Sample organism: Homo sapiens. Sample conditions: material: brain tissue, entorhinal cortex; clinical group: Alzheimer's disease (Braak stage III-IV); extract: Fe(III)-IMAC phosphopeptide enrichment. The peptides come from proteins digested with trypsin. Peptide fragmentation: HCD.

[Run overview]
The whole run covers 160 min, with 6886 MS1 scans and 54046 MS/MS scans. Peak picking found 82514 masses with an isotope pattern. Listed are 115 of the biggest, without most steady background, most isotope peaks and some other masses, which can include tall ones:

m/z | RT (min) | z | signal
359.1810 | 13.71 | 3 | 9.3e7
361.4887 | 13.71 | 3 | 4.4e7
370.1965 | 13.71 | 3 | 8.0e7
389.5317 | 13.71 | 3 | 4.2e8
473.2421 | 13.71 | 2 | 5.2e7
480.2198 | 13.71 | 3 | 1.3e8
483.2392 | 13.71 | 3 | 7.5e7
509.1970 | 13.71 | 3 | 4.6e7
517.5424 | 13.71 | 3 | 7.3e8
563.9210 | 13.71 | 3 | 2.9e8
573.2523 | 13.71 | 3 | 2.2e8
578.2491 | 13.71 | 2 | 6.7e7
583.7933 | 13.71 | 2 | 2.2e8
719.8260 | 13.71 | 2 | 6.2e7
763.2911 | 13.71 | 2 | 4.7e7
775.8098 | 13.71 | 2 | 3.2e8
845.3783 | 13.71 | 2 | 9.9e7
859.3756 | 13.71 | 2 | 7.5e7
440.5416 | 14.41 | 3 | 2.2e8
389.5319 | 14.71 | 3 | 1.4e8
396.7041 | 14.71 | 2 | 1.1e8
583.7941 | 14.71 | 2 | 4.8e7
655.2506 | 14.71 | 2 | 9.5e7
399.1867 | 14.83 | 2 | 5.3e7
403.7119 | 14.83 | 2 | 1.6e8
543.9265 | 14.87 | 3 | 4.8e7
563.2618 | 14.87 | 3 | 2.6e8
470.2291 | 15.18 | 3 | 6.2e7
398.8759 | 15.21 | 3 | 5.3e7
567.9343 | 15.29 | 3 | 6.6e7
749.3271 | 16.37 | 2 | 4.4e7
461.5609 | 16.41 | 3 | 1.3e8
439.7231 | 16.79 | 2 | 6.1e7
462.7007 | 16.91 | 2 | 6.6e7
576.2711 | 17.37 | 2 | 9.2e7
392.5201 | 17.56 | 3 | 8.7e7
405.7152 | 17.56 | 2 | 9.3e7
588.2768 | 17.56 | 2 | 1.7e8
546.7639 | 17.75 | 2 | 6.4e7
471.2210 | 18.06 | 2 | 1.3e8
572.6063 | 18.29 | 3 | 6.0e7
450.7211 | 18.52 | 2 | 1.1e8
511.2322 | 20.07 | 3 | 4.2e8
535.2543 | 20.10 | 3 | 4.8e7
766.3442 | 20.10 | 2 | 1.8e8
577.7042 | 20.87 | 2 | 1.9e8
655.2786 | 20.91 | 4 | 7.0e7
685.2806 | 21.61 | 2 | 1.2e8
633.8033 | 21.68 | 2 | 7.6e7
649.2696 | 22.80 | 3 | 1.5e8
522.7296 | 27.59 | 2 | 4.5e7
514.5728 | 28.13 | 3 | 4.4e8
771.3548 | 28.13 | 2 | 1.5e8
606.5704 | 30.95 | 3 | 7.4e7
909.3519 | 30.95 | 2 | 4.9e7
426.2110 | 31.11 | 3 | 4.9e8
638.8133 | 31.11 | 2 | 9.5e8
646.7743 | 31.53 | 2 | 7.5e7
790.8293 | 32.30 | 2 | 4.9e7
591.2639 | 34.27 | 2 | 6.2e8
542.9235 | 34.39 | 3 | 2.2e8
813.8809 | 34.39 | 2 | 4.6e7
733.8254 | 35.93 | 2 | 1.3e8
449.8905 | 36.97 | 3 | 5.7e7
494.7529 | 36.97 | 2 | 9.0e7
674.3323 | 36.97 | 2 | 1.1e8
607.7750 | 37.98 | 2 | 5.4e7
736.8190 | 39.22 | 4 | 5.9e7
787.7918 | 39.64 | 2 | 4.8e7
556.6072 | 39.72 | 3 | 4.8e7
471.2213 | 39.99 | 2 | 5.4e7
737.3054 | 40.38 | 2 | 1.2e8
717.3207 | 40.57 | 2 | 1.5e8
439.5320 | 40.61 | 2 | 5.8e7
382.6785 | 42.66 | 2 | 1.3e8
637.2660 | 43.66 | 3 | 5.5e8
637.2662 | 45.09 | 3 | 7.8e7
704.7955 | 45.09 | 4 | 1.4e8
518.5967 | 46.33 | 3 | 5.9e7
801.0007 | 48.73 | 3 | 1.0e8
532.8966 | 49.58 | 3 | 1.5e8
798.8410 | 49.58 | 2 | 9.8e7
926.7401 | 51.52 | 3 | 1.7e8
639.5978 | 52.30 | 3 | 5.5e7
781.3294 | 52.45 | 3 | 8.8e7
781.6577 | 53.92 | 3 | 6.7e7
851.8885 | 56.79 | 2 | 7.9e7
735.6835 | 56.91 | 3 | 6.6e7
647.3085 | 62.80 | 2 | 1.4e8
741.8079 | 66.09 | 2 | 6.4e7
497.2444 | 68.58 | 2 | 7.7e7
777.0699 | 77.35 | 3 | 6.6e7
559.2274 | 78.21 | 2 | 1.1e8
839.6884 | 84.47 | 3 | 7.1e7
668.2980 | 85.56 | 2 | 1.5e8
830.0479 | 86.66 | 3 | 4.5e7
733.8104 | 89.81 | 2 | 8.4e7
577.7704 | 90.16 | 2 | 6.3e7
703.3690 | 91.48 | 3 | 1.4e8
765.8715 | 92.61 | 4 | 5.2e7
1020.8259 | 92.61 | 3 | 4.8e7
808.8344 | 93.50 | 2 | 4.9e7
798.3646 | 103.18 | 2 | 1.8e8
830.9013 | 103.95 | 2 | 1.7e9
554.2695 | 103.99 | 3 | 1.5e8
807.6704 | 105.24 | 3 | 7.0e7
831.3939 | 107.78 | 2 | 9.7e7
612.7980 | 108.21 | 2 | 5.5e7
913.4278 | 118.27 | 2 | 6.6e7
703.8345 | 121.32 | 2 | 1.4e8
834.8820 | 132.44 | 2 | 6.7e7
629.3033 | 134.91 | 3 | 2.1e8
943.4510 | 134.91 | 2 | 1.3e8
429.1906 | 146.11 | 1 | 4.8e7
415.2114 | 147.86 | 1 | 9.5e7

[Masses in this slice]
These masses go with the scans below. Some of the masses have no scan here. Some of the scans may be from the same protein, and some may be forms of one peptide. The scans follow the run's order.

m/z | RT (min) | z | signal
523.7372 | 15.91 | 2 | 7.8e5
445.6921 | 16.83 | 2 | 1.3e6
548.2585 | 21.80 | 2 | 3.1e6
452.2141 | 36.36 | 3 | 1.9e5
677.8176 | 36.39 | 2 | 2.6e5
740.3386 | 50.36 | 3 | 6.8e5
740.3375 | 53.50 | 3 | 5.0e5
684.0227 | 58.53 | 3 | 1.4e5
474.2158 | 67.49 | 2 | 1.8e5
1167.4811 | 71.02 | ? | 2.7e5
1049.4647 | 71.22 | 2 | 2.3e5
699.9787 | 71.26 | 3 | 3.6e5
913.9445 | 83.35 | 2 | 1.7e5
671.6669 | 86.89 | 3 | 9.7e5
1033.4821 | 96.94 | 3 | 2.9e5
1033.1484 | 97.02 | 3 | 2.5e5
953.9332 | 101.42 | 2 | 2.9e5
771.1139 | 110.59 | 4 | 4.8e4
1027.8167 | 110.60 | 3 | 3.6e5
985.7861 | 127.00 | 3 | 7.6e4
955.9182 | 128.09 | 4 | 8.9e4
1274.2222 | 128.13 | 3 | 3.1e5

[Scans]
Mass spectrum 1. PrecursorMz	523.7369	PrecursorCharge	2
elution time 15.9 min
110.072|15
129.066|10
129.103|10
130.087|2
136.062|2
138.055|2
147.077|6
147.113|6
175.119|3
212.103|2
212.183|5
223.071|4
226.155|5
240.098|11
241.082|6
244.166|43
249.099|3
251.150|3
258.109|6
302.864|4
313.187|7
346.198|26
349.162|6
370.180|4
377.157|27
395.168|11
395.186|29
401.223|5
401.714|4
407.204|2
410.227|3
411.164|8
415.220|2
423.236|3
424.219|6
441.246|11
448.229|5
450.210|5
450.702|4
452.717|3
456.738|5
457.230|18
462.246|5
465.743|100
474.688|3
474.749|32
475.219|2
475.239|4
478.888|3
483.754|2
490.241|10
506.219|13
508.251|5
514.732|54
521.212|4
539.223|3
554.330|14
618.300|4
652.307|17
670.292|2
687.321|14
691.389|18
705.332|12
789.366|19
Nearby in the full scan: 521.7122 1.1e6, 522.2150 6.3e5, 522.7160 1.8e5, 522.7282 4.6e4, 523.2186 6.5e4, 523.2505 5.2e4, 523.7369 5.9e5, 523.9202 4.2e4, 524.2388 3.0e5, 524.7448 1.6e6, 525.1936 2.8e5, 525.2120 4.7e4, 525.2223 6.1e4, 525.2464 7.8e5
Assignments:
147.113	y1 +K
244.166	y2 +P
411.164	y3 +S[+79.9663]
539.223	y4 +Q
652.307	y5 +L
789.366	y6 +H
395.186	y6(2+)
258.109	b2 +EQ
395.168	b3 +H
508.251	b4 +L
129.103	y1-H2O
130.087	y1-NH3
226.155	y2-H2O
313.187	y3-H3PO4
441.246	y4-H3PO4
521.212	y4-H2O
554.330	y5-H3PO4
691.389	y6-H3PO4
346.198	y6-H3PO4(2+)
410.227	y7-H3PO4(2+)
450.210	y7-H2O(2+)
450.702	y7-NH3(2+)
240.098	b2-H2O
241.082	b2-NH3
377.157	b3-H2O
490.241	b4-H2O
618.300	b5-H2O
705.332	b6-H3PO4
474.749	precursor-H3PO4(2+)
514.732	precursor-H2O(2+)
251.150	HL internal
110.072	immonium H
Call: EQHLQS[+79.9663]PK
Match confidence: 0.99

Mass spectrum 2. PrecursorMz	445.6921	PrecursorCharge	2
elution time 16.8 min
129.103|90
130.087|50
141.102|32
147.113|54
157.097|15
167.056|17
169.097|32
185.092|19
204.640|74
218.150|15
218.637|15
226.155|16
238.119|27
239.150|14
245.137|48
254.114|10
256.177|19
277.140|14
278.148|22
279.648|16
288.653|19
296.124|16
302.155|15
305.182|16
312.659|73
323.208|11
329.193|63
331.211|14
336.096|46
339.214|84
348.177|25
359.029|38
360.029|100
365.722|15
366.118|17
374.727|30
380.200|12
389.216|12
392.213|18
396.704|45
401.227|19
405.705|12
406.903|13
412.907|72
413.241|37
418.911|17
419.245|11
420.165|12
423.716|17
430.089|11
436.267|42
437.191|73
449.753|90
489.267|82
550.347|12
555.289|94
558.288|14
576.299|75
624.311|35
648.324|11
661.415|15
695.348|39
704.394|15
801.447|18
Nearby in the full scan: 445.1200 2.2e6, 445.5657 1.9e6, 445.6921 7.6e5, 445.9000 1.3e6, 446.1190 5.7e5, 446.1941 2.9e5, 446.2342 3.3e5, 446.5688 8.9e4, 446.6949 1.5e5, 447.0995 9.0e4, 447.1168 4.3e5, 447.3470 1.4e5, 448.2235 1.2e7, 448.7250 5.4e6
Assignments:
329.193	y3 +PGR
555.289	y5 +PE
278.148	y5(2+)
169.097	b2 +PA
336.096	b3 +S[+79.9663]
624.311	y6-H3PO4
312.659	y6-H3PO4(2+)
695.348	y7-H3PO4
348.177	y7-H3PO4(2+)
238.119	b3-H3PO4
141.102	a2
396.704	precursor-H3PO4(2+)
Call: PAS[+79.9663]PEPGR
Match confidence: 0.95

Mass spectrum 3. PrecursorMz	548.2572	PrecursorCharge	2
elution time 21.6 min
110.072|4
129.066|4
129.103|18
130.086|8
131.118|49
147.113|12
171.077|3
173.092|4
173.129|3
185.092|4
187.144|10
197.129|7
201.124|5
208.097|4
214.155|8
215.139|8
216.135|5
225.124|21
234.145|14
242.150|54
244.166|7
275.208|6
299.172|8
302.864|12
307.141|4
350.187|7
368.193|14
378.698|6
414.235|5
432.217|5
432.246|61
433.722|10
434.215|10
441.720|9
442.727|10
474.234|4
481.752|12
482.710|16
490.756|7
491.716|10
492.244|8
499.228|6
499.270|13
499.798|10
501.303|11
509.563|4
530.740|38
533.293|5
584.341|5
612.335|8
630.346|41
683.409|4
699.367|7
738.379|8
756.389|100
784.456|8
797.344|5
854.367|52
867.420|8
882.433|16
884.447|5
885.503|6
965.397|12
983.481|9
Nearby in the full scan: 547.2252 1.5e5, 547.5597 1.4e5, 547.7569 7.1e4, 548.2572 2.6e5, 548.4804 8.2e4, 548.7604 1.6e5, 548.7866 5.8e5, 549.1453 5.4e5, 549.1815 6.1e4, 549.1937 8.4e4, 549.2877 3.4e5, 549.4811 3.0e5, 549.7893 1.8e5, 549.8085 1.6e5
Assignments:
147.113	y1 +K
234.145	y2 +S
432.246	y4 +PT
533.293	y5 +T
630.346	y6 +P
797.344	y7 +S[+79.9663]
854.367	y8 +G
491.716	y9(2+) +Q
242.150	b2 +LQ
299.172	b3 +G
129.103	y1-H2O
130.086	y1-NH3
216.135	y2-H2O
414.235	y4-H2O
612.335	y6-H2O
699.367	y7-H3PO4
350.187	y7-H3PO4(2+)
756.389	y8-H3PO4
378.698	y8-H3PO4(2+)
884.447	y9-H3PO4
965.397	y9-NH3
442.727	y9-H3PO4(2+)
482.710	y9-H2O(2+)
225.124	b2-NH3
368.193	b4-H3PO4
214.155	a2
499.270	precursor-H3PO4(2+)
Call: LQGS[+79.9663]PTPTSK
Match confidence: 0.99

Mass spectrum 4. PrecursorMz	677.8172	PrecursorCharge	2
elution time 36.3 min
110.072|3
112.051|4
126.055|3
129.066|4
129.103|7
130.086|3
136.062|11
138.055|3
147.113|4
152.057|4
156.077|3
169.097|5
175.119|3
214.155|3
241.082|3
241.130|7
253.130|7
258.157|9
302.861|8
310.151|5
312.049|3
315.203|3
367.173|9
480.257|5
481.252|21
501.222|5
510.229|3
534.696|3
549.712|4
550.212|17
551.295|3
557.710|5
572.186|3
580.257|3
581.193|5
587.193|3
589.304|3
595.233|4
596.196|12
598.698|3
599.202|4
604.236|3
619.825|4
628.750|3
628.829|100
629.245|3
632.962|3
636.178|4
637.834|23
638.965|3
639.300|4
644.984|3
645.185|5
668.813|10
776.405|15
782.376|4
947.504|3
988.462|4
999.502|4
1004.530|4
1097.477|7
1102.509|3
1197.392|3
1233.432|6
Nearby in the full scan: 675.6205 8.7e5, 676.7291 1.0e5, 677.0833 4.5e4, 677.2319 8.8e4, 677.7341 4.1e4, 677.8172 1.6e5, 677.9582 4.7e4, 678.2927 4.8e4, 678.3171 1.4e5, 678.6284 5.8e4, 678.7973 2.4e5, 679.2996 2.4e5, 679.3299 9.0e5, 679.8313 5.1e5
Assignments:
156.077	y1 +H
253.130	y2 +P
310.151	y3 +G
367.173	y4 +G
480.257	y5 +L
551.295	y6 +A
776.405	y8 +PQ
1097.477	y11 +PGS[+79.9663]
258.157	b2 +TR
988.462	b9
1102.509	b11 +GG
999.502	y11-H3PO4
241.130	b2-NH3
481.252	b5-H3PO4
947.504	b10-H3PO4
1004.530	b11-H3PO4
628.829	precursor-H3PO4(2+)
668.813	precursor-H2O(2+)
110.072	immonium H
Call: TRPGS[+79.9663]PQALGGPH
Match confidence: 0.99

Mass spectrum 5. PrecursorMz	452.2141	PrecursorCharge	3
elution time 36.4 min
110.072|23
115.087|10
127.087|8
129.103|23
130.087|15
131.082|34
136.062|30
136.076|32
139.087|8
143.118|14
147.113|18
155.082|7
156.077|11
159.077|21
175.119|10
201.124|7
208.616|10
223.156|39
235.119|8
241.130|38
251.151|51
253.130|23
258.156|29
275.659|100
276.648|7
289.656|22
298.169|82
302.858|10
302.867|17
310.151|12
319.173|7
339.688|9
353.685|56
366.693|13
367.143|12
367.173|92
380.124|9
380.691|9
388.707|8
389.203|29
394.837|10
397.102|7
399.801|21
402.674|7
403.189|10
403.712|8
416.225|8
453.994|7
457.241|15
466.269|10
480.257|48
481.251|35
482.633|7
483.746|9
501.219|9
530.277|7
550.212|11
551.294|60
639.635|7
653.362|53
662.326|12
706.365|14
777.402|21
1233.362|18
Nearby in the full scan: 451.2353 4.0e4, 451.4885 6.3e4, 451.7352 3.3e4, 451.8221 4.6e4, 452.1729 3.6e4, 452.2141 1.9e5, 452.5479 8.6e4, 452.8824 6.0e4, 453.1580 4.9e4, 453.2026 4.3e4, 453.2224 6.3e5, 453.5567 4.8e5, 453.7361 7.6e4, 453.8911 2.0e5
Same neutral mass as scan 4, at another charge and at about the same time. Shared peaks include that scan's b2, y1, y2, y3, y4, y5 and y6.
Assignments:
156.077	y1 +H
253.130	y2 +P
310.151	y3 +G
367.173	y4 +G
480.257	y5 +L
551.294	y6 +A
388.707	y8(2+) +PQ
258.156	b2 +TR
402.674	b7(2+)
235.119	y2-H2O
662.326	y7-NH3
241.130	b2-NH3
481.251	b5-H3PO4
289.656	b6-H3PO4(2+)
706.365	b7-H3PO4
353.685	b7-H3PO4(2+)
777.402	b8-H3PO4
389.203	b8-H3PO4(2+)
110.072	immonium H
Call: TRPGS[+79.9663]PQALGGPH
Match confidence: 0.99

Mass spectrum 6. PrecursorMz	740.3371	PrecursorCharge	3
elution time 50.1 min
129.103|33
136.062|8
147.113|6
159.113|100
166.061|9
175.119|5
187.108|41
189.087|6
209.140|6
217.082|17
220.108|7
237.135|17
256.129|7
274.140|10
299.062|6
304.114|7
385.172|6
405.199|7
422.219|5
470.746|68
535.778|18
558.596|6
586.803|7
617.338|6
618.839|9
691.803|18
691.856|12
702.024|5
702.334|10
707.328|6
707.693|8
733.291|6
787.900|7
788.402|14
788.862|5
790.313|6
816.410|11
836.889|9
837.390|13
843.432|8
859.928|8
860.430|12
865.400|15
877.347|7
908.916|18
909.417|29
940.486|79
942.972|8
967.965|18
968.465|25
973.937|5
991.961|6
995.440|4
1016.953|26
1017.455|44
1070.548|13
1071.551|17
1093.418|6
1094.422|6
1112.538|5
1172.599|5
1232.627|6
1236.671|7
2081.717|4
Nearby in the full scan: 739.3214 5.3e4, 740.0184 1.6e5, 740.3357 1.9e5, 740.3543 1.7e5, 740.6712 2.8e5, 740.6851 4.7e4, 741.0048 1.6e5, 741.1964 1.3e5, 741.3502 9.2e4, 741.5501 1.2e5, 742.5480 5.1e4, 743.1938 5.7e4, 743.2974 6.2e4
Assignments:
175.119	y1 +R
617.338	y7
843.432	y9 +PE
422.219	y9(2+)
940.486	y10 +P
470.746	y10(2+)
1236.671	y13 +PAK
618.839	y13(2+)
702.334	y14(2+) +S[+79.9663]
836.889	y17(2+) +PGD
865.400	y18(2+) +G
908.916	y19(2+) +S
1016.953	y21(2+) +SE
187.108	b2 +SV
274.140	b3 +S
787.900	y17-H3PO4(2+)
816.410	y18-H3PO4(2+)
859.928	y19-H3PO4(2+)
967.965	y21-H3PO4(2+)
256.129	b3-H2O
385.172	b4-H2O
159.113	a2
189.087	SE-CO internal
217.082	SE internal
304.114	SES internal
837.390	y17(2+)+i
860.430	y19-H3PO4(2+)+i
909.417	y19(2+)+i
968.465	y21-H3PO4(2+)+i
1017.455	y21(2+)+i
Call: SVSESGPGDS[+79.9663]PAKPPEGSAGVAR
Match confidence: 0.99

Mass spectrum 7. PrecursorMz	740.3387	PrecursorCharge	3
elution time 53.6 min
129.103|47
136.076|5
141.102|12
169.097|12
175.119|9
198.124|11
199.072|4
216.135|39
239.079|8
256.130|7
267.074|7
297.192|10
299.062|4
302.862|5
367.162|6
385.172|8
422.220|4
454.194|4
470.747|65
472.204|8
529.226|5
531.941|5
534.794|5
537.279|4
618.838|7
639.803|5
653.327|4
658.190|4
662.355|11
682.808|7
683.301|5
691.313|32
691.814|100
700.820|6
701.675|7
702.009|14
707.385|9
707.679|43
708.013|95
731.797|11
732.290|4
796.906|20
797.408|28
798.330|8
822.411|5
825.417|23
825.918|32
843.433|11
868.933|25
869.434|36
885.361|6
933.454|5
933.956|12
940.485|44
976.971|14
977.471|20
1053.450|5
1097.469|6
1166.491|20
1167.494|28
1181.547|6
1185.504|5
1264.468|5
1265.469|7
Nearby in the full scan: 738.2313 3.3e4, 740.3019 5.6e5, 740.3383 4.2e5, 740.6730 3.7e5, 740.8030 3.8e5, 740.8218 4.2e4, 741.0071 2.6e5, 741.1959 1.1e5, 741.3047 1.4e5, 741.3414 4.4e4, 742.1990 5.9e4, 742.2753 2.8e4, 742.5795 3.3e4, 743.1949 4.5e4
The same precursor as scan 6, but 3 min later. A modification may sit on another residue here, which would move the fragments between the two sites. Shared peaks include that scan's y1, y9, y9(2+), y10, y10(2+) and y13(2+).
Assignments:
175.119	y1 +R
843.433	y9
422.220	y9(2+)
940.485	y10 +P
470.747	y10(2+)
534.794	y11(2+) +K
618.838	y13(2+) +PA
662.355	y14(2+) +S
796.906	y17(2+) +PGD
825.417	y18(2+) +G
868.933	y19(2+) +S
933.454	y20(2+) +E
976.971	y21(2+) +S
267.074	b2 +S[+79.9663]V
169.097	b2-H3PO4
256.130	b3-H3PO4
385.172	b4-H3PO4
472.204	b5-H3PO4
529.226	b6-H3PO4
683.301	b8-H3PO4
798.330	b9-H3PO4
885.361	b10-H3PO4
1053.450	b12-H3PO4
1181.547	b13-H3PO4
639.803	b14-H3PO4(2+)
239.079	a2
707.679	precursor-H3PO4(3+)
297.192	PAK internal
454.194	PGDSP internal
708.013	precursor-H3PO4(3+)+i
797.408	y17(2+)+i
825.918	y18(2+)+i
869.434	y19(2+)+i
977.471	y21(2+)+i
Call: S[+79.9663]VSESGPGDSPAKPPEGSAGVAR
Match confidence: 0.99

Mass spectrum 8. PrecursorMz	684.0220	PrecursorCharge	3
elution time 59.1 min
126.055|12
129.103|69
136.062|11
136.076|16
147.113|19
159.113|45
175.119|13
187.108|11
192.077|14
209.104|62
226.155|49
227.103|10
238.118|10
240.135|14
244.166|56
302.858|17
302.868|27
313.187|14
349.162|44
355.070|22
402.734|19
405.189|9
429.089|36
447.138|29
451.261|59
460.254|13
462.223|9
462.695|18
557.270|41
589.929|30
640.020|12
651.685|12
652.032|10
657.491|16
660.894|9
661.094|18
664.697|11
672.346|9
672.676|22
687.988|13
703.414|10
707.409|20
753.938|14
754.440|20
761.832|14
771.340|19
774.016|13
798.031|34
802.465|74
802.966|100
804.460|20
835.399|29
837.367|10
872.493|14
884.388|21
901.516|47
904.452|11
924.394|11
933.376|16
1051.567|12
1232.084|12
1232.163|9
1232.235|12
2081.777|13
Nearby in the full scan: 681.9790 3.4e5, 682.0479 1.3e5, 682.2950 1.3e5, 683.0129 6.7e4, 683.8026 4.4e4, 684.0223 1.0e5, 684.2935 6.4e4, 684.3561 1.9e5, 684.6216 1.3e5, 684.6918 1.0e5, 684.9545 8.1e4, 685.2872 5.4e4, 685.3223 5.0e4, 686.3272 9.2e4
Assignments:
147.113	y1 +K
244.166	y2 +P
707.409	y7
804.460	y8 +P
402.734	y8(2+)
901.516	y9 +P
451.261	y9(2+)
753.938	y15(2+)
802.465	y16(2+) +P
209.104	b2 +AH
447.138	b4 +GT[+79.9663]
837.367	b8
924.394	b9 +S
129.103	y1-H2O
226.155	y2-H2O
872.493	y18-H3PO4(2+)
349.162	b4-H3PO4
1051.567	b11-H3PO4
313.187	SPK internal
754.440	y15(2+)+i
802.966	y16(2+)+i
Call: AHGT[+79.9663]PPPVSPKPPPPPTAPK
Match confidence: 0.99

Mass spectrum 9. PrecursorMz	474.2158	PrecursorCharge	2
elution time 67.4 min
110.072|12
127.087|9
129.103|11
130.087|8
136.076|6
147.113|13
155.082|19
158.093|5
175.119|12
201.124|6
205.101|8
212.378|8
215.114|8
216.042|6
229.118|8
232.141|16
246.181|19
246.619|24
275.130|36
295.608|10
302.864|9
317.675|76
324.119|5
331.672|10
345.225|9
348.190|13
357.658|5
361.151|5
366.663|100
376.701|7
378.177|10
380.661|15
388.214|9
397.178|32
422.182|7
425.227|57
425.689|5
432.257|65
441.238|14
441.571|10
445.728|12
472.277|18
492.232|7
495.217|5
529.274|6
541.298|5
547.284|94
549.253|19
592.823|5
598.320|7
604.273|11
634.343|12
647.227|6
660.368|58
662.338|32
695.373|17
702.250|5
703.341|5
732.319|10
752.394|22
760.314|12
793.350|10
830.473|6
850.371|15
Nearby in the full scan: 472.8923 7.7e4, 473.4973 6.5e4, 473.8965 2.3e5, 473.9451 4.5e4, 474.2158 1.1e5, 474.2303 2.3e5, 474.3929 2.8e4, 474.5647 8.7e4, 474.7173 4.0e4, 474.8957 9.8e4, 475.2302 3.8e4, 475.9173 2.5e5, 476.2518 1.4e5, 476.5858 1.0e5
Assignments:
147.113	y1 +K
246.181	y2 +V
472.277	y4 +PE
793.350	y7 +PGS[+79.9663]
397.178	y7(2+)
850.371	y8 +G
425.689	y8(2+)
155.082	b2 +PG
702.250	b7
129.103	y1-H2O
130.087	y1-NH3
541.298	y5-H3PO4
598.320	y6-H3PO4
695.373	y7-H3PO4
348.190	y7-H3PO4(2+)
752.394	y8-H3PO4
376.701	y8-H3PO4(2+)
378.177	b5-H3PO4
604.273	b7-H3PO4
703.341	b8-H3PO4
127.087	a2
425.227	precursor-H3PO4(2+)
Call: PGPGS[+79.9663]PEVK
Match confidence: 0.99

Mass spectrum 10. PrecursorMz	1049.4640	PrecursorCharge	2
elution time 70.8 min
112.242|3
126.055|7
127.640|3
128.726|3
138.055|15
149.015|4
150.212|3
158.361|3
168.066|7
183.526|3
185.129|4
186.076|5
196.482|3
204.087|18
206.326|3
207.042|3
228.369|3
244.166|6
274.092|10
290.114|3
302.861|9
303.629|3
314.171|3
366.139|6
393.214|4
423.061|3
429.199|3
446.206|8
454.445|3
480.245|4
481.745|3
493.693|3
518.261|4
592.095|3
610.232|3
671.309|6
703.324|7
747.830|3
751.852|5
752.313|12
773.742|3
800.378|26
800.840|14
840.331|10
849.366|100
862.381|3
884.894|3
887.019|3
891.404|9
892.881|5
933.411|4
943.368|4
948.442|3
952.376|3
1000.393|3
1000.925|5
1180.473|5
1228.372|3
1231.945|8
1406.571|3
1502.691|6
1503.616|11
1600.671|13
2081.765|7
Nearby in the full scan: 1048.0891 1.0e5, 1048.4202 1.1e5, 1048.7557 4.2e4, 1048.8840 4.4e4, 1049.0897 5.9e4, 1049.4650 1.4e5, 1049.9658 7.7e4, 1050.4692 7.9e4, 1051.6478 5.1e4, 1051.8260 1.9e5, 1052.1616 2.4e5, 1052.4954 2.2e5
Assignments:
244.166	y2 +PK
1180.473	y10
1406.571	y12 +PE
1503.616	y13 +P
752.313	y13(2+)
1600.671	y14 +P
800.840	y14(2+)
849.366	y15(2+) +P
892.881	y16(2+) +S
185.129	b2 +AI
314.171	b3 +E
703.324	y13-H3PO4(2+)
1502.691	y14-H3PO4
751.852	y14-H3PO4(2+)
800.378	y15-H3PO4(2+)
480.245	b5-H2O
518.261	PPPPE internal
Call: AIESPPPPEPTPADC[+57.0215]QS[+79.9663]PK
Match confidence: 0.85
Could also be: AIESPPPPEPT[+79.9663]PADC[+57.0215]QSPK (confidence 0.05)

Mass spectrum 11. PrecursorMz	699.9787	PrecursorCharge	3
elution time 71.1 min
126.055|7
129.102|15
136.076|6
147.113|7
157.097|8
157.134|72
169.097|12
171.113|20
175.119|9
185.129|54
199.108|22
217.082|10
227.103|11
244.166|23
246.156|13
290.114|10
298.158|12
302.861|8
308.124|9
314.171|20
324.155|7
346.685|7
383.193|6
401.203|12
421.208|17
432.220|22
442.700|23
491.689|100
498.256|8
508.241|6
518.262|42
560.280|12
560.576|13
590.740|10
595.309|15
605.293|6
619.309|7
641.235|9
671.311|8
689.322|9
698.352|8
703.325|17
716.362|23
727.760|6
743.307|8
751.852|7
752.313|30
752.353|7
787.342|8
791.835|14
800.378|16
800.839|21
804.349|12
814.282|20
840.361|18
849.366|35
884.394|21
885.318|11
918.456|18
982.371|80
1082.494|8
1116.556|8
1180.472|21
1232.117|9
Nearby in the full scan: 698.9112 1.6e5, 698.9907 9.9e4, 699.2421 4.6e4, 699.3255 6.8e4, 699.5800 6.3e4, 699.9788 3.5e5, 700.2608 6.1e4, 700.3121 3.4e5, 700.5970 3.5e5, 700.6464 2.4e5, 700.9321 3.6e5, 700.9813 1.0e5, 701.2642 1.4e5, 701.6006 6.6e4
Same neutral mass as scan 10, in a different charge state and at about the same time. Shared peaks include that scan's b2, b3, y2, y10, y13(2+), y14(2+) and y15(2+).
Assignments:
147.113	y1 +K
244.166	y2 +P
814.282	y6
885.318	y7 +A
982.371	y8 +P
491.689	y8(2+)
1180.472	y10 +PT
590.740	y10(2+)
752.313	y13(2+) +PPE
800.839	y14(2+) +P
849.366	y15(2+) +P
185.129	b2 +AI
314.171	b3 +E
401.203	b4 +S
498.256	b5 +P
595.309	b6 +P
918.456	b9 +PPE
1116.556	b11 +PT
129.102	y1-H2O
157.097	y3-H3PO4(2+)
787.342	y7-H3PO4
884.394	y8-H3PO4
442.700	y8-H3PO4(2+)
1082.494	y10-H3PO4
703.325	y13-H3PO4(2+)
743.307	y13-H2O(2+)
751.852	y14-H3PO4(2+)
791.835	y14-H2O(2+)
800.378	y15-H3PO4(2+)
840.361	y15-H2O(2+)
383.193	b4-H2O
157.134	a2
169.097	PA internal
171.113	PT-CO internal
199.108	PT internal
217.082	ES internal
227.103	PE internal
324.155	PPE internal
421.208	PPPE internal
518.262	PPPPE internal
619.309	PPPEPT internal
752.353	y14-H3PO4(2+)+i
Call: AIESPPPPEPTPADC[+57.0215]QS[+79.9663]PK
Match confidence: 0.99

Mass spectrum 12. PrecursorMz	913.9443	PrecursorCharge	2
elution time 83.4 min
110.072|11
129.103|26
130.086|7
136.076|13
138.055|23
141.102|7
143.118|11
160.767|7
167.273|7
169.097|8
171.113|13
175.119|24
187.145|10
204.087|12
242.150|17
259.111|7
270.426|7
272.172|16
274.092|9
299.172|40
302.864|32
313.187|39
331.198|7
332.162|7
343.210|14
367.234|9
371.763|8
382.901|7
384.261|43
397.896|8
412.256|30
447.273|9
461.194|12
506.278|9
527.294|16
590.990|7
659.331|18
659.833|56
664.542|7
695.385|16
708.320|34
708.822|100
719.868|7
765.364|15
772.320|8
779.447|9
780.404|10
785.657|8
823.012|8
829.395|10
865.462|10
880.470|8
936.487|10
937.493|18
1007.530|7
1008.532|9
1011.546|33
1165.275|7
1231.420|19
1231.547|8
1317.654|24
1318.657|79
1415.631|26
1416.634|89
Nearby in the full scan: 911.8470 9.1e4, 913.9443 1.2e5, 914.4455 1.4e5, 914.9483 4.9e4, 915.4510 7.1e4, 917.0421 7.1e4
Assignments:
175.119	y1 +R
343.210	y3 +PA
527.294	y5 +PS
695.385	y7 +PA
936.487	y10 +GPS
1007.530	y11 +A
1231.547	y13 +GS[+79.9663]
1415.631	y15 +PS
708.320	y15(2+)
171.113	b2 +AV
242.150	b3 +A
299.172	b4 +G
412.256	b5 +L
1317.654	y15-H3PO4
659.331	y15-H3PO4(2+)
143.118	a2
384.261	a5
1008.532	y11+i
Call: AVAGLPSGS[+79.9663]AGPSPAPSPAR
Match confidence: 0.95

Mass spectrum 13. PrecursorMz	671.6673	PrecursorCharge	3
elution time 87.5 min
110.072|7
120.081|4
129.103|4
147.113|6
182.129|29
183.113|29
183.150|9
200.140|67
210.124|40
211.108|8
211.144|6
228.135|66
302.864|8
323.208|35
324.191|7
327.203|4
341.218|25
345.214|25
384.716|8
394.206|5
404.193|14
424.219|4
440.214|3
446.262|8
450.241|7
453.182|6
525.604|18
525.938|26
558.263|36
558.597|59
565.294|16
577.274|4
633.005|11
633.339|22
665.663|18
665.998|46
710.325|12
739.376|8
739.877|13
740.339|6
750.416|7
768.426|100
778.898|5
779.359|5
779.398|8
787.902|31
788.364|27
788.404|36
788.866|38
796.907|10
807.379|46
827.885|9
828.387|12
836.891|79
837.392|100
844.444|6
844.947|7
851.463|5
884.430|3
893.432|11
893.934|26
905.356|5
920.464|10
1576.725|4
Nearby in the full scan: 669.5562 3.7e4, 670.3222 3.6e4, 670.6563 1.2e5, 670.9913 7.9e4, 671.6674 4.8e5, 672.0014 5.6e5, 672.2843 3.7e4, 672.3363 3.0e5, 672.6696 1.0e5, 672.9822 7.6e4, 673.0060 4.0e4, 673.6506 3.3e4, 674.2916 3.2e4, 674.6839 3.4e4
Assignments:
147.113	y1 +K
345.214	y3 +PT
446.262	y4 +T
768.426	y7 +PPQ
384.716	y7(2+)
788.364	y14(2+)
836.891	y15(2+) +P
558.263	y15(3+)
893.432	y16(2+) +L
228.135	b2 +QV
341.218	b3 +L
129.103	y1-H2O
327.203	y3-H2O
750.416	y7-H2O
851.463	y8-H3PO4
739.376	y14-H3PO4(2+)
779.359	y14-H2O(2+)
787.902	y15-H3PO4(2+)
827.885	y15-H2O(2+)
844.444	y16-H3PO4(2+)
884.430	y16-H2O(2+)
210.124	b2-H2O
211.108	b2-NH3
323.208	b3-H2O
324.191	b3-NH3
450.241	b9-H2O(2+)
200.140	a2
665.663	precursor-H2O(3+)
665.998	precursor-NH3(3+)
183.150	LP-CO internal
211.144	LP internal
424.219	PPQT internal
440.214	PPGTS internal
577.274	PPGTSH internal
110.072	immonium H
120.081	immonium F
558.597	y15(3+)+i
739.877	y14-H3PO4(2+)+i
788.404	y15-H3PO4(2+)+i
788.866	y14(2+)+i
828.387	y15-H2O(2+)+i
837.392	y15(2+)+i
844.947	y16-H3PO4(2+)+i
Call: QVLPPGTSHFT[+79.9663]PPQTPTK
Match confidence: 0.70
Could also be: QVLPPGTS[+79.9663]HFTPPQTPTK (confidence 0.15); QVLPPGT[+79.9663]SHFTPPQTPTK (confidence 0.05)

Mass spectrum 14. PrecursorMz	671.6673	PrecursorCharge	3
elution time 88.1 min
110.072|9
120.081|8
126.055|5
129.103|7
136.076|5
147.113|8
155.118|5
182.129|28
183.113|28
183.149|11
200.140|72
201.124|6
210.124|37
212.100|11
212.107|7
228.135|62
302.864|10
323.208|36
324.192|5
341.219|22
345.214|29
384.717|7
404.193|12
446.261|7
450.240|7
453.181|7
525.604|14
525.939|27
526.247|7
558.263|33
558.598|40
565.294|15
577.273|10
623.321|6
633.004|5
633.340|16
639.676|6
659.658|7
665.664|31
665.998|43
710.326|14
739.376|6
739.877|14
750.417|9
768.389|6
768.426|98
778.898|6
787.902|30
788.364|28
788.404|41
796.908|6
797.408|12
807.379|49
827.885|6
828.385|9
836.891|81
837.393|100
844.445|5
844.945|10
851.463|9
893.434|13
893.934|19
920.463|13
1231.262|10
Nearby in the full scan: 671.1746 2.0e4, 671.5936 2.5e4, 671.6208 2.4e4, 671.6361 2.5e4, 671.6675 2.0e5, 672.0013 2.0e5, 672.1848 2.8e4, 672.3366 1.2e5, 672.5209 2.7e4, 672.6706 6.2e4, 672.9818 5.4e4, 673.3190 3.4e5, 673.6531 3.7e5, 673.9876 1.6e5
Assignments:
147.113	y1 +K
345.214	y3 +PT
446.261	y4 +T
768.426	y7 +PPQ
384.717	y7(2+)
788.364	y14(2+)
836.891	y15(2+) +P
558.263	y15(3+)
893.434	y16(2+) +L
228.135	b2 +QV
341.219	b3 +L
129.103	y1-H2O
750.417	y7-H2O
851.463	y8-H3PO4
739.376	y14-H3PO4(2+)
787.902	y15-H3PO4(2+)
827.885	y15-H2O(2+)
828.385	y15-NH3(2+)
844.445	y16-H3PO4(2+)
210.124	b2-H2O
323.208	b3-H2O
324.192	b3-NH3
450.240	b9-H2O(2+)
200.140	a2
665.664	precursor-H2O(3+)
665.998	precursor-NH3(3+)
577.273	PPGTSH internal
110.072	immonium H
120.081	immonium F
558.598	y15(3+)+i
788.404	y15-H3PO4(2+)+i
837.393	y15(2+)+i
844.945	y16-H3PO4(2+)+i
893.934	y16(2+)+i
Call: QVLPPGTSHFT[+79.9663]PPQTPTK
Match confidence: 0.70
Could also be: QVLPPGTS[+79.9663]HFTPPQTPTK (confidence 0.15); QVLPPGT[+79.9663]SHFTPPQTPTK (confidence 0.05)

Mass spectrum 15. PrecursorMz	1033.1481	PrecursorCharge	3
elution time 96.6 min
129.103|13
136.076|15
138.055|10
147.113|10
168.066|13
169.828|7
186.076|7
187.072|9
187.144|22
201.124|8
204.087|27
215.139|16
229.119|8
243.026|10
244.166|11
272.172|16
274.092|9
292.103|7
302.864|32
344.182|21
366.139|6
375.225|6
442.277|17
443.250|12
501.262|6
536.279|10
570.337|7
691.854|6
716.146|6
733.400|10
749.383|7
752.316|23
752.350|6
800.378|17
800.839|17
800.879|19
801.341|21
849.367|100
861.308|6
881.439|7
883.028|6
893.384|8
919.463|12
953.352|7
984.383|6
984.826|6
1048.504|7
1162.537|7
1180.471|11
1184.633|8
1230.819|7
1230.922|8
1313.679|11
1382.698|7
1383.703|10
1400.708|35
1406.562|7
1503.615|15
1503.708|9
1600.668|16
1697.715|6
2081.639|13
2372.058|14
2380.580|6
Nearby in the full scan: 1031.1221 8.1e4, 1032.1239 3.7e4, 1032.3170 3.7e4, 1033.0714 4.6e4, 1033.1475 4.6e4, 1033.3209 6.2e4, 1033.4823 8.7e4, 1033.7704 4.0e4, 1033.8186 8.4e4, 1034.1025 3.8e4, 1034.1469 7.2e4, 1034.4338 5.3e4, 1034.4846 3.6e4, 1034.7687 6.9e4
Against scan 11, the neutral mass is about 999.51 Da heavier. Shared peaks include that scan's y1, y2, y10, y13(2+), y14(2+) and y15(2+). Shifted by that mass: that scan's b2 to 1184.633 (b11 here), b3 to 1313.679 (b12 here), b4 to 1400.708 (b13 here).
Assignments:
147.113	y1 +K
244.166	y2 +P
1180.471	y10
1406.562	y12 +PE
1503.615	y13 +P
752.316	y13(2+)
1600.668	y14 +P
800.839	y14(2+)
1697.715	y15 +P
849.367	y15(2+)
536.279	b10(2+)
1184.633	b11 +I
1313.679	b12 +E
1400.708	b13 +S
749.383	b14(2+) +P
129.103	y1-H2O
800.378	y15-H3PO4(2+)
1382.698	b13-H2O
691.854	b13-H2O(2+)
800.879	y15-H3PO4(2+)+i
801.341	y14(2+)+i
1383.703	b13-H2O+i
Call: KAPQSLEVM[+15.9949]AIESPPPPEPTPADC[+57.0215]QS[+79.9663]PK
Match confidence: 0.65
Could also be: KAPQSLEVM[+15.9949]AIESPPPPEPT[+79.9663]PADC[+57.0215]QSPK (confidence 0.25)

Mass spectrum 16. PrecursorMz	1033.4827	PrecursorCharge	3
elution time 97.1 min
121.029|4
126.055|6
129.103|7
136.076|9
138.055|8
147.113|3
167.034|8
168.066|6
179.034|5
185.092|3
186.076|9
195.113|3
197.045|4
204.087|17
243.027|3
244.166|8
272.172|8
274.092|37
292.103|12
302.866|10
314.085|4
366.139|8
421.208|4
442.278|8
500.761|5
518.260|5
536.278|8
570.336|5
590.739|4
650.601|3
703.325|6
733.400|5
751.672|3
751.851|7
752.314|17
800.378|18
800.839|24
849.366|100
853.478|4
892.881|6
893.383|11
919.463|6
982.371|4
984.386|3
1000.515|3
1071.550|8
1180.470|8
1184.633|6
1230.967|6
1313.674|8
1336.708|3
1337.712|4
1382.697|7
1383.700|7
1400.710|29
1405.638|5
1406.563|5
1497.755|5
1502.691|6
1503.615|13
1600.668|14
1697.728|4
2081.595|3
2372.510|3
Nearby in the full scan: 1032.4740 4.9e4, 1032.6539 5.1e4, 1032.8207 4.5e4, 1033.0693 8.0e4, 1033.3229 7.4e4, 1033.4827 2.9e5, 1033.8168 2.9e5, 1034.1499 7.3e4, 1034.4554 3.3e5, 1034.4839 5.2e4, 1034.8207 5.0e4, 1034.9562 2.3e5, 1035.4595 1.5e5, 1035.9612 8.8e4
Assignments:
147.113	y1 +K
244.166	y2 +P
982.371	y8
1180.470	y10 +PT
590.739	y10(2+)
1406.563	y12 +PE
1503.615	y13 +P
752.314	y13(2+)
1600.668	y14 +P
800.839	y14(2+)
1697.728	y15 +P
849.366	y15(2+)
892.881	y16(2+) +S
853.478	b8
1000.515	b9 +M[+15.9949]
500.761	b9(2+)
1071.550	b10 +A
536.278	b10(2+)
1184.633	b11 +I
1313.674	b12 +E
1400.710	b13 +S
1497.755	b14 +P
129.103	y1-H2O
1405.638	y13-H3PO4
703.325	y13-H3PO4(2+)
1502.691	y14-H3PO4
751.851	y14-H3PO4(2+)
800.378	y15-H3PO4(2+)
1336.708	b13-CH4SO
1382.697	b13-H2O
185.092	SP internal
195.113	PP internal
421.208	PPPE internal
518.260	PPPPE internal
893.383	y16(2+)+i
1337.712	b13-CH4SO+i
1383.700	b13-H2O+i
Call: KAPQSLEVM[+15.9949]AIESPPPPEPTPADC[+57.0215]QS[+79.9663]PK as its M+1 isotope
Match confidence: 0.90

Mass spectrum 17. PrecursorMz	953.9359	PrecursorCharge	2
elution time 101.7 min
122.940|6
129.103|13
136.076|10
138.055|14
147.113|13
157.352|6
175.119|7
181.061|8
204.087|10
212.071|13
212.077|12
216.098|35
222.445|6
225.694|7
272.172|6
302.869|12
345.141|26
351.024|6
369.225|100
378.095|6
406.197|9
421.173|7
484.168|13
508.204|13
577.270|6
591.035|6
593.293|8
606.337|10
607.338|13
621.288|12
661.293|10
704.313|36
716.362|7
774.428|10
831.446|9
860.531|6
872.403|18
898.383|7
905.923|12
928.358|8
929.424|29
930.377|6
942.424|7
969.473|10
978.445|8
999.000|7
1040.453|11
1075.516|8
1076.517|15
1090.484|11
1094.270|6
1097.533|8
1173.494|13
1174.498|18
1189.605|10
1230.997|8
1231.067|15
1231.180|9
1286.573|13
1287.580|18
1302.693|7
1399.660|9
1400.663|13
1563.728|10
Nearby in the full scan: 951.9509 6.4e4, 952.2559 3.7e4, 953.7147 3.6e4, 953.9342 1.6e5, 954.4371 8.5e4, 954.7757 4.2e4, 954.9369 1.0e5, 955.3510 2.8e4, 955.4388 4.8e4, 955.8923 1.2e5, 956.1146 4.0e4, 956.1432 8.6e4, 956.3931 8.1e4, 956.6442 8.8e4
Assignments:
175.119	y1 +R
272.172	y2 +P
369.225	y3 +P
704.313	y6 +PGT[+79.9663]
872.403	y8 +PA
929.424	y9 +G
1173.494	y11 +DE
1286.573	y12 +L
1399.660	y13 +L
216.098	b2 +SQ
345.141	b3 +E
508.204	b4 +Y
621.288	b5 +L
978.445	b8 +LDE
606.337	y6-H3PO4
774.428	y8-H3PO4
831.446	y9-H3PO4
1040.453	y10-H2O
1075.516	y11-H3PO4
716.362	b6-H2O
593.293	a5
406.197	EYL internal
421.173	QEY internal
136.076	immonium Y
1174.498	y11+i
1287.580	y12+i
1400.663	y13+i
Call: SQEYLLDEGPAPGT[+79.9663]PPR
Match confidence: 0.99

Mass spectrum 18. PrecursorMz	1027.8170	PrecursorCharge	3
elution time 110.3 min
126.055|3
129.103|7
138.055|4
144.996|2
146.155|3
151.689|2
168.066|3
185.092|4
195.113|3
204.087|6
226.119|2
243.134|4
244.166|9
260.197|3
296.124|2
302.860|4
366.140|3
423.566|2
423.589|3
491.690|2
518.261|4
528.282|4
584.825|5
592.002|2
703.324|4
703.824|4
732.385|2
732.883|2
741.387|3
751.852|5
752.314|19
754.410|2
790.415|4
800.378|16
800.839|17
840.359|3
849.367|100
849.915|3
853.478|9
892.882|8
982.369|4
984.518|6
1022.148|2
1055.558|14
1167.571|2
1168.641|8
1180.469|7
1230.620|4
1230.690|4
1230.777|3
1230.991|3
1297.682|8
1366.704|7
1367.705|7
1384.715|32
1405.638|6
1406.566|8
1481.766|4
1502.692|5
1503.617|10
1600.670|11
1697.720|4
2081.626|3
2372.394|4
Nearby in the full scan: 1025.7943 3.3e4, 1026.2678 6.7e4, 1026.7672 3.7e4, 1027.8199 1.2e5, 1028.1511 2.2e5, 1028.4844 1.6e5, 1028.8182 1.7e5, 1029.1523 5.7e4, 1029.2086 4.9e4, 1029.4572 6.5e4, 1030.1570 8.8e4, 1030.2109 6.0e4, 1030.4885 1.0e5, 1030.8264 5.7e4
Against scan 11, the neutral mass is about 983.51 Da heavier. Recurring here: scan 11's y2, y8, y8(2+), y10, y13(2+), y14(2+) and y15(2+). Moved by the same mass: that scan's b2 to 1168.641 (b11 here), b3 to 1297.682 (b12 here), b4 to 1384.715 (b13 here), b5 to 1481.766 (b14 here).
Assignments:
244.166	y2 +PK
982.369	y8
491.690	y8(2+)
1180.469	y10 +PT
1406.566	y12 +PE
1503.617	y13 +P
752.314	y13(2+)
1600.670	y14 +P
800.839	y14(2+)
1697.720	y15 +P
849.367	y15(2+)
892.882	y16(2+) +S
754.410	b7
853.478	b8 +V
984.518	b9 +M
1055.558	b10 +A
528.282	b10(2+)
1168.641	b11 +I
584.825	b11(2+)
1297.682	b12 +E
1384.715	b13 +S
1481.766	b14 +P
741.387	b14(2+)
129.103	y1-H2O
1405.638	y13-H3PO4
703.324	y13-H3PO4(2+)
1502.692	y14-H3PO4
751.852	y14-H3PO4(2+)
800.378	y15-H3PO4(2+)
840.359	y15-H2O(2+)
1366.704	b13-H2O
732.385	b14-H2O(2+)
1022.148	precursor-NH3(3+)
185.092	SP internal
195.113	PP internal
226.119	PQ internal
243.134	LE internal
518.261	PPPPE internal
703.824	y13-H3PO4(2+)+i
732.883	b14-H2O(2+)+i
1367.705	b13-H2O+i
Call: KAPQSLEVMAIESPPPPEPTPADC[+57.0215]QS[+79.9663]PK
Match confidence: 0.90

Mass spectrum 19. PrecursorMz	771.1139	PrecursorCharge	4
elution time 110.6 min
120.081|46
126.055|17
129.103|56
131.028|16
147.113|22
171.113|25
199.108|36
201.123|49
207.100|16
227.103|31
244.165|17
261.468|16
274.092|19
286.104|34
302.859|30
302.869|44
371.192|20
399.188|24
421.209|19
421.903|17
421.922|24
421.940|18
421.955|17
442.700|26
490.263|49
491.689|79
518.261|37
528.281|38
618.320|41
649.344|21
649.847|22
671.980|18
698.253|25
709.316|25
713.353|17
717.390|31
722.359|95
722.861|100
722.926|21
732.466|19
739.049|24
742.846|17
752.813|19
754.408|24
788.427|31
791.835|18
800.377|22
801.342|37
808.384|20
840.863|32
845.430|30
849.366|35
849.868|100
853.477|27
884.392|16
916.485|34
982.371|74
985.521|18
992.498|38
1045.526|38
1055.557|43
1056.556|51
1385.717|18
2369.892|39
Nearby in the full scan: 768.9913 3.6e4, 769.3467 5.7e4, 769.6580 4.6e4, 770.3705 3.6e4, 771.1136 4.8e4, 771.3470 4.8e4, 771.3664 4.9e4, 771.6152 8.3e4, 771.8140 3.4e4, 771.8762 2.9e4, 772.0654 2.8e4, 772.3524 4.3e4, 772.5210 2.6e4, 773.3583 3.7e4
Same neutral mass as scan 18, at another charge and at about the same time. Recurring here: scan 18's b7, b8, b10, b10(2+), y2, y8, y8(2+) and y15(2+).
Assignments:
147.113	y1 +K
244.165	y2 +P
982.371	y8
491.689	y8(2+)
849.366	y15(2+)
754.408	b7
853.477	b8 +V
1055.557	b10 +MA
528.281	b10(2+)
649.344	b12(2+) +IE
129.103	y1-H2O
884.392	y8-H3PO4
442.700	y8-H3PO4(2+)
791.835	y14-H2O(2+)
800.377	y15-H3PO4(2+)
421.209	PPPE internal
518.261	PPPPE internal
649.847	b12(2+)+i
1056.556	b10+i
Call: KAPQSLEVMAIESPPPPEPTPADC[+57.0215]QS[+79.9663]PK
Match confidence: 0.90

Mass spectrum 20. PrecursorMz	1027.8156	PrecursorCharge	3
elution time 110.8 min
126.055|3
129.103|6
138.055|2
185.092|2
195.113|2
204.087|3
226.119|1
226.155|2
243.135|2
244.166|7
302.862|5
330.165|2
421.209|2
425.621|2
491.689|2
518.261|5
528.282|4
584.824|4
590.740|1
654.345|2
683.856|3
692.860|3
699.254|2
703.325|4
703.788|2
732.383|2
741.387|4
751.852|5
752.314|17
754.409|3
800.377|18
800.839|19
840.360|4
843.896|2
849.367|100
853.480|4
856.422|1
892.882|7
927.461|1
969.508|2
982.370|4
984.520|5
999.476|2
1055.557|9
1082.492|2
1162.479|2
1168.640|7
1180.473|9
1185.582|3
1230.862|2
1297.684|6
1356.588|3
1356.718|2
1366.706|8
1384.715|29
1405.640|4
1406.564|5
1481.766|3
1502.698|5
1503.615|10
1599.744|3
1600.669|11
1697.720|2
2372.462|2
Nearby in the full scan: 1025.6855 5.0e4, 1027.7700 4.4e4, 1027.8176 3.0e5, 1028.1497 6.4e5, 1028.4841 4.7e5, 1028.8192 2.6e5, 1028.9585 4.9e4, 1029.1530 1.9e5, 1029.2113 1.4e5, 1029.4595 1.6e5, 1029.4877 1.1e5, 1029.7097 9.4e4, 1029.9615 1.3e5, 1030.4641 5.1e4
Same neutral mass as scan 19, at another charge and at about the same time. Shared peaks include that scan's b7, b8, b10, b10(2+), y2, y8, y8(2+) and y15(2+).
Assignments:
244.166	y2 +PK
699.254	y5 +C[+57.0215]QS[+79.9663]
982.370	y8 +PAD
491.689	y8(2+)
1180.473	y10 +PT
590.740	y10(2+)
1406.564	y12 +PE
703.788	y12(2+)
1503.615	y13 +P
752.314	y13(2+)
1600.669	y14 +P
800.839	y14(2+)
1697.720	y15 +P
849.367	y15(2+)
892.882	y16(2+) +S
754.409	b7
853.480	b8 +V
984.520	b9 +M
1055.557	b10 +A
528.282	b10(2+)
1168.640	b11 +I
584.824	b11(2+)
1297.684	b12 +E
1384.715	b13 +S
692.860	b13(2+)
1481.766	b14 +P
741.387	b14(2+)
129.103	y1-H2O
226.155	y2-H2O
1082.492	y10-H3PO4
1405.640	y13-H3PO4
703.325	y13-H3PO4(2+)
1502.698	y14-H3PO4
751.852	y14-H3PO4(2+)
1599.744	y15-H3PO4
800.377	y15-H3PO4(2+)
840.360	y15-H2O(2+)
843.896	y16-H3PO4(2+)
1366.706	b13-H2O
683.856	b13-H2O(2+)
732.383	b14-H2O(2+)
1356.718	a13
185.092	SP internal
195.113	PP internal
226.119	PQ internal
243.135	LE internal
330.165	SLE internal
421.209	PPPE internal
518.261	PPPPE internal
654.345	PQSLEV internal
Call: KAPQSLEVMAIESPPPPEPTPADC[+57.0215]QS[+79.9663]PK
Match confidence: 0.99

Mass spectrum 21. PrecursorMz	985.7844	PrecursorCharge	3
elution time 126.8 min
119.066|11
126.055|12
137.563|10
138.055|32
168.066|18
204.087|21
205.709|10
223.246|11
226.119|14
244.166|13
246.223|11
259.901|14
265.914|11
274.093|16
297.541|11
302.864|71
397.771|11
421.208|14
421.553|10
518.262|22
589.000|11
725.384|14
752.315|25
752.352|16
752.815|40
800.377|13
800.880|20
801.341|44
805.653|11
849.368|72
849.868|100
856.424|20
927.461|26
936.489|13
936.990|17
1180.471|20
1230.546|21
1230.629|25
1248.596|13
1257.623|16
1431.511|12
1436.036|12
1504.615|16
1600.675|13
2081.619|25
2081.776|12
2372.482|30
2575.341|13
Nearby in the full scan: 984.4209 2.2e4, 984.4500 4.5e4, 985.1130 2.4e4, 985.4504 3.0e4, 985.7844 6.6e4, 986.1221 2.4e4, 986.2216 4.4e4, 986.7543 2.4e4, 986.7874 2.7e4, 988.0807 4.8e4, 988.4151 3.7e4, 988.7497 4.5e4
Assignments:
244.166	y2 +PK
1180.471	y10
752.315	y13(2+) +PPE
1600.675	y14 +P
849.368	y15(2+) +P
725.384	b7
856.424	b8 +M
927.461	b9 +A
800.377	y15-H3PO4(2+)
421.208	PPPE internal
518.262	PPPPE internal
752.815	y13(2+)+i
800.880	y15-H3PO4(2+)+i
849.868	y15(2+)+i
Call: APQSLEVMAIESPPPPEPTPADC[+57.0215]QS[+79.9663]PK as its M+2 isotope
Match confidence: 0.85
Could also be: something else (confidence 0.15)

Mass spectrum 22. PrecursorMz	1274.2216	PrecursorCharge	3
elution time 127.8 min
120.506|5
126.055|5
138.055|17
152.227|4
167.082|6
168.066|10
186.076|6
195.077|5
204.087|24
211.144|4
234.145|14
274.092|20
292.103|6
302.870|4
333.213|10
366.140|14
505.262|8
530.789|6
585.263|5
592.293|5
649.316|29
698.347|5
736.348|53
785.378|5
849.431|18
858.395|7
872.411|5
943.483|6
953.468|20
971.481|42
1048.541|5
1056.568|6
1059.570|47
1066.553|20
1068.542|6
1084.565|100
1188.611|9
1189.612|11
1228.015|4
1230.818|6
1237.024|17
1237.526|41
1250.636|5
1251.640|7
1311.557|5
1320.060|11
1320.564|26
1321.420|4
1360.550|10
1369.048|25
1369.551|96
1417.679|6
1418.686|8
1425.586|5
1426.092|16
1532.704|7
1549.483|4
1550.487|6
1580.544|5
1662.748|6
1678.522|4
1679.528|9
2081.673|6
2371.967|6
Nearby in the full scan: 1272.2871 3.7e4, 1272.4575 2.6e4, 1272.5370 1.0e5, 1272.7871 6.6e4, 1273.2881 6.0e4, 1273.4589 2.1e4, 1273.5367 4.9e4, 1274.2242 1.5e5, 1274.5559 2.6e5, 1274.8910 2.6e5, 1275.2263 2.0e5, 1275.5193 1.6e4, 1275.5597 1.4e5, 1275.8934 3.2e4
Assignments:
234.145	y2 +SK
333.213	y3 +V
505.262	y5 +GD
592.293	y6 +S
649.316	y7 +G
736.348	y8 +S
849.431	y9 +L
1059.570	y11 +PL
1188.611	y12 +E
1417.679	y14 +ND
1532.704	y15 +D
1237.024	y23(2+)
1369.048	y25(2+) +PS[+79.9663]
1425.586	y26(2+) +I
211.144	b2 +LP
698.347	b7
785.378	b8 +S
872.411	b9 +S
971.481	b10 +V
1084.565	b11 +I
1228.015	y23-H2O(2+)
1320.060	y25-H3PO4(2+)
953.468	b10-H2O
1066.553	b11-H2O
1250.636	b13-H3PO4
943.483	a10
1056.568	a11
585.263	PQSGSQ internal
1189.612	y12+i
1237.526	y23(2+)+i
1251.640	b13-H3PO4+i
1320.564	y25-H3PO4(2+)+i
1418.686	y14+i
1426.092	y26(2+)+i
Call: LPQSGSQSSVIPS[+79.9663]PPEDDEEEDNDEPLLSGSGDVSK
Match confidence: 0.99

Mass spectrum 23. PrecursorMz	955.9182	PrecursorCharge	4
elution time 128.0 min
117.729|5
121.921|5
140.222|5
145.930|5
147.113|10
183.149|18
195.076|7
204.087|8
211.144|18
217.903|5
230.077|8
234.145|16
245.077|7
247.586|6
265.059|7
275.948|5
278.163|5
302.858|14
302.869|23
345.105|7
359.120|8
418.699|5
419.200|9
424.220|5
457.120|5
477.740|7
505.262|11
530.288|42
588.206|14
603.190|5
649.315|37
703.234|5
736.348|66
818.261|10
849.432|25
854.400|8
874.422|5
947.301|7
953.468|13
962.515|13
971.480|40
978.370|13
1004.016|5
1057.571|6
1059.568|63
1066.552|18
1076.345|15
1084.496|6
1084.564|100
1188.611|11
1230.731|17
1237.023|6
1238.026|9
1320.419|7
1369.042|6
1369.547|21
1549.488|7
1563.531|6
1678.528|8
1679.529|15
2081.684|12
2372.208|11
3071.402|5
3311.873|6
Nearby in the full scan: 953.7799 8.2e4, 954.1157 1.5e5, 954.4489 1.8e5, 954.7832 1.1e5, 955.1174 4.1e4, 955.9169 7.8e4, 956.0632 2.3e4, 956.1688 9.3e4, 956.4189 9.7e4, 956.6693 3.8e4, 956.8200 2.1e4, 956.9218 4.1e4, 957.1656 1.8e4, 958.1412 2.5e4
Same neutral mass as scan 22, in a different charge state and at about the same time. Shared peaks include that scan's y5, y7, y8, y9, y11, y12, y23(2+) and y25(2+).
Assignments:
147.113	y1 +K
234.145	y2 +S
505.262	y5 +GDV
649.315	y7 +GS
736.348	y8 +S
849.432	y9 +L
962.515	y10 +L
1059.568	y11 +P
530.288	y11(2+)
1188.611	y12 +E
1237.023	y23(2+)
1369.042	y25(2+) +PS[+79.9663]
211.144	b2 +LP
971.480	b10
1084.564	b11 +I
854.400	b9-H2O
953.468	b10-H2O
1066.552	b11-H2O
183.149	a2
230.077	DN internal
245.077	ED internal
265.059	PS[+79.9663] internal
345.105	DND internal
359.120	EDN internal
588.206	PS[+79.9663]PPE internal
703.234	PS[+79.9663]PPED internal
Call: LPQSGSQSSVIPS[+79.9663]PPEDDEEEDNDEPLLSGSGDVSK
Match confidence: 0.90

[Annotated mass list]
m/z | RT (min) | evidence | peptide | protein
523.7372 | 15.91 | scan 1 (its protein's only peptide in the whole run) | EQHLQS[+79.9663]PK | SEMA4A (rests on one peptide)
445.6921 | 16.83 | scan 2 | PAS[+79.9663]PEPGR | CASKIN1
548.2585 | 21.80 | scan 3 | LQGS[+79.9663]PTPTSK | CASKIN1
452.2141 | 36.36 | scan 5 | TRPGS[+79.9663]PQALGGPH | CASKIN1
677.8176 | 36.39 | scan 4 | TRPGS[+79.9663]PQALGGPH | CASKIN1
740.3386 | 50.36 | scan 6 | SVSESGPGDS[+79.9663]PAKPPEGSAGVAR | CASKIN1
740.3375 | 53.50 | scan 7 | S[+79.9663]VSESGPGDSPAKPPEGSAGVAR | CASKIN1
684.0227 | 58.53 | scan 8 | AHGT[+79.9663]PPPVSPKPPPPPTAPK | CASKIN1
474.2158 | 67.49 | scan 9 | PGPGS[+79.9663]PEVK | CASKIN1
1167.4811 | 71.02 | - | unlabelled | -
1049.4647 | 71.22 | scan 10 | AIESPPPPEPTPADC[+57.0215]QS[+79.9663]PK (site uncertain) | CASKIN1
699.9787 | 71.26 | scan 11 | AIESPPPPEPTPADC[+57.0215]QS[+79.9663]PK | CASKIN1
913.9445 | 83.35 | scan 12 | AVAGLPSGS[+79.9663]AGPSPAPSPAR | CASKIN1
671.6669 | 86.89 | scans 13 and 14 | QVLPPGTSHFT[+79.9663]PPQTPTK (site uncertain) | CASKIN1
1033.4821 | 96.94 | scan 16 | KAPQSLEVM[+15.9949]AIESPPPPEPTPADC[+57.0215]QS[+79.9663]PK as its M+1 isotope | CASKIN1
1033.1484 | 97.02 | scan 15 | KAPQSLEVM[+15.9949]AIESPPPPEPTPADC[+57.0215]QS[+79.9663]PK (site uncertain) | CASKIN1
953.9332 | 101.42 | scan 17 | SQEYLLDEGPAPGT[+79.9663]PPR | CASKIN1
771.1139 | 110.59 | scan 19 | KAPQSLEVMAIESPPPPEPTPADC[+57.0215]QS[+79.9663]PK | CASKIN1
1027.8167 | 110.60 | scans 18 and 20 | KAPQSLEVMAIESPPPPEPTPADC[+57.0215]QS[+79.9663]PK | CASKIN1
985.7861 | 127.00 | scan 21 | APQSLEVMAIESPPPPEPTPADC[+57.0215]QS[+79.9663]PK as its M+2 isotope | CASKIN1
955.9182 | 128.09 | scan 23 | LPQSGSQSSVIPS[+79.9663]PPEDDEEEDNDEPLLSGSGDVSK | RABGAP1
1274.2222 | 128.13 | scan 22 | LPQSGSQSSVIPS[+79.9663]PPEDDEEEDNDEPLLSGSGDVSK | RABGAP1

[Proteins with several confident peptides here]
- Scans 2, 3, 4, 5, 6, 7, 8, 9, 10, 11, 12, 13, 14, 15, 16, 17, 18, 19, 20 and 21: 12 peptides of Caskin-1 (CASKIN1, Q8WXD9). These scans cover residues 423-445, 621-648, 724-740, 765-795, 1032-1039, 1239-1248, 1253-1261, 1263-1282 and 1286-1305 of its 1431 residues.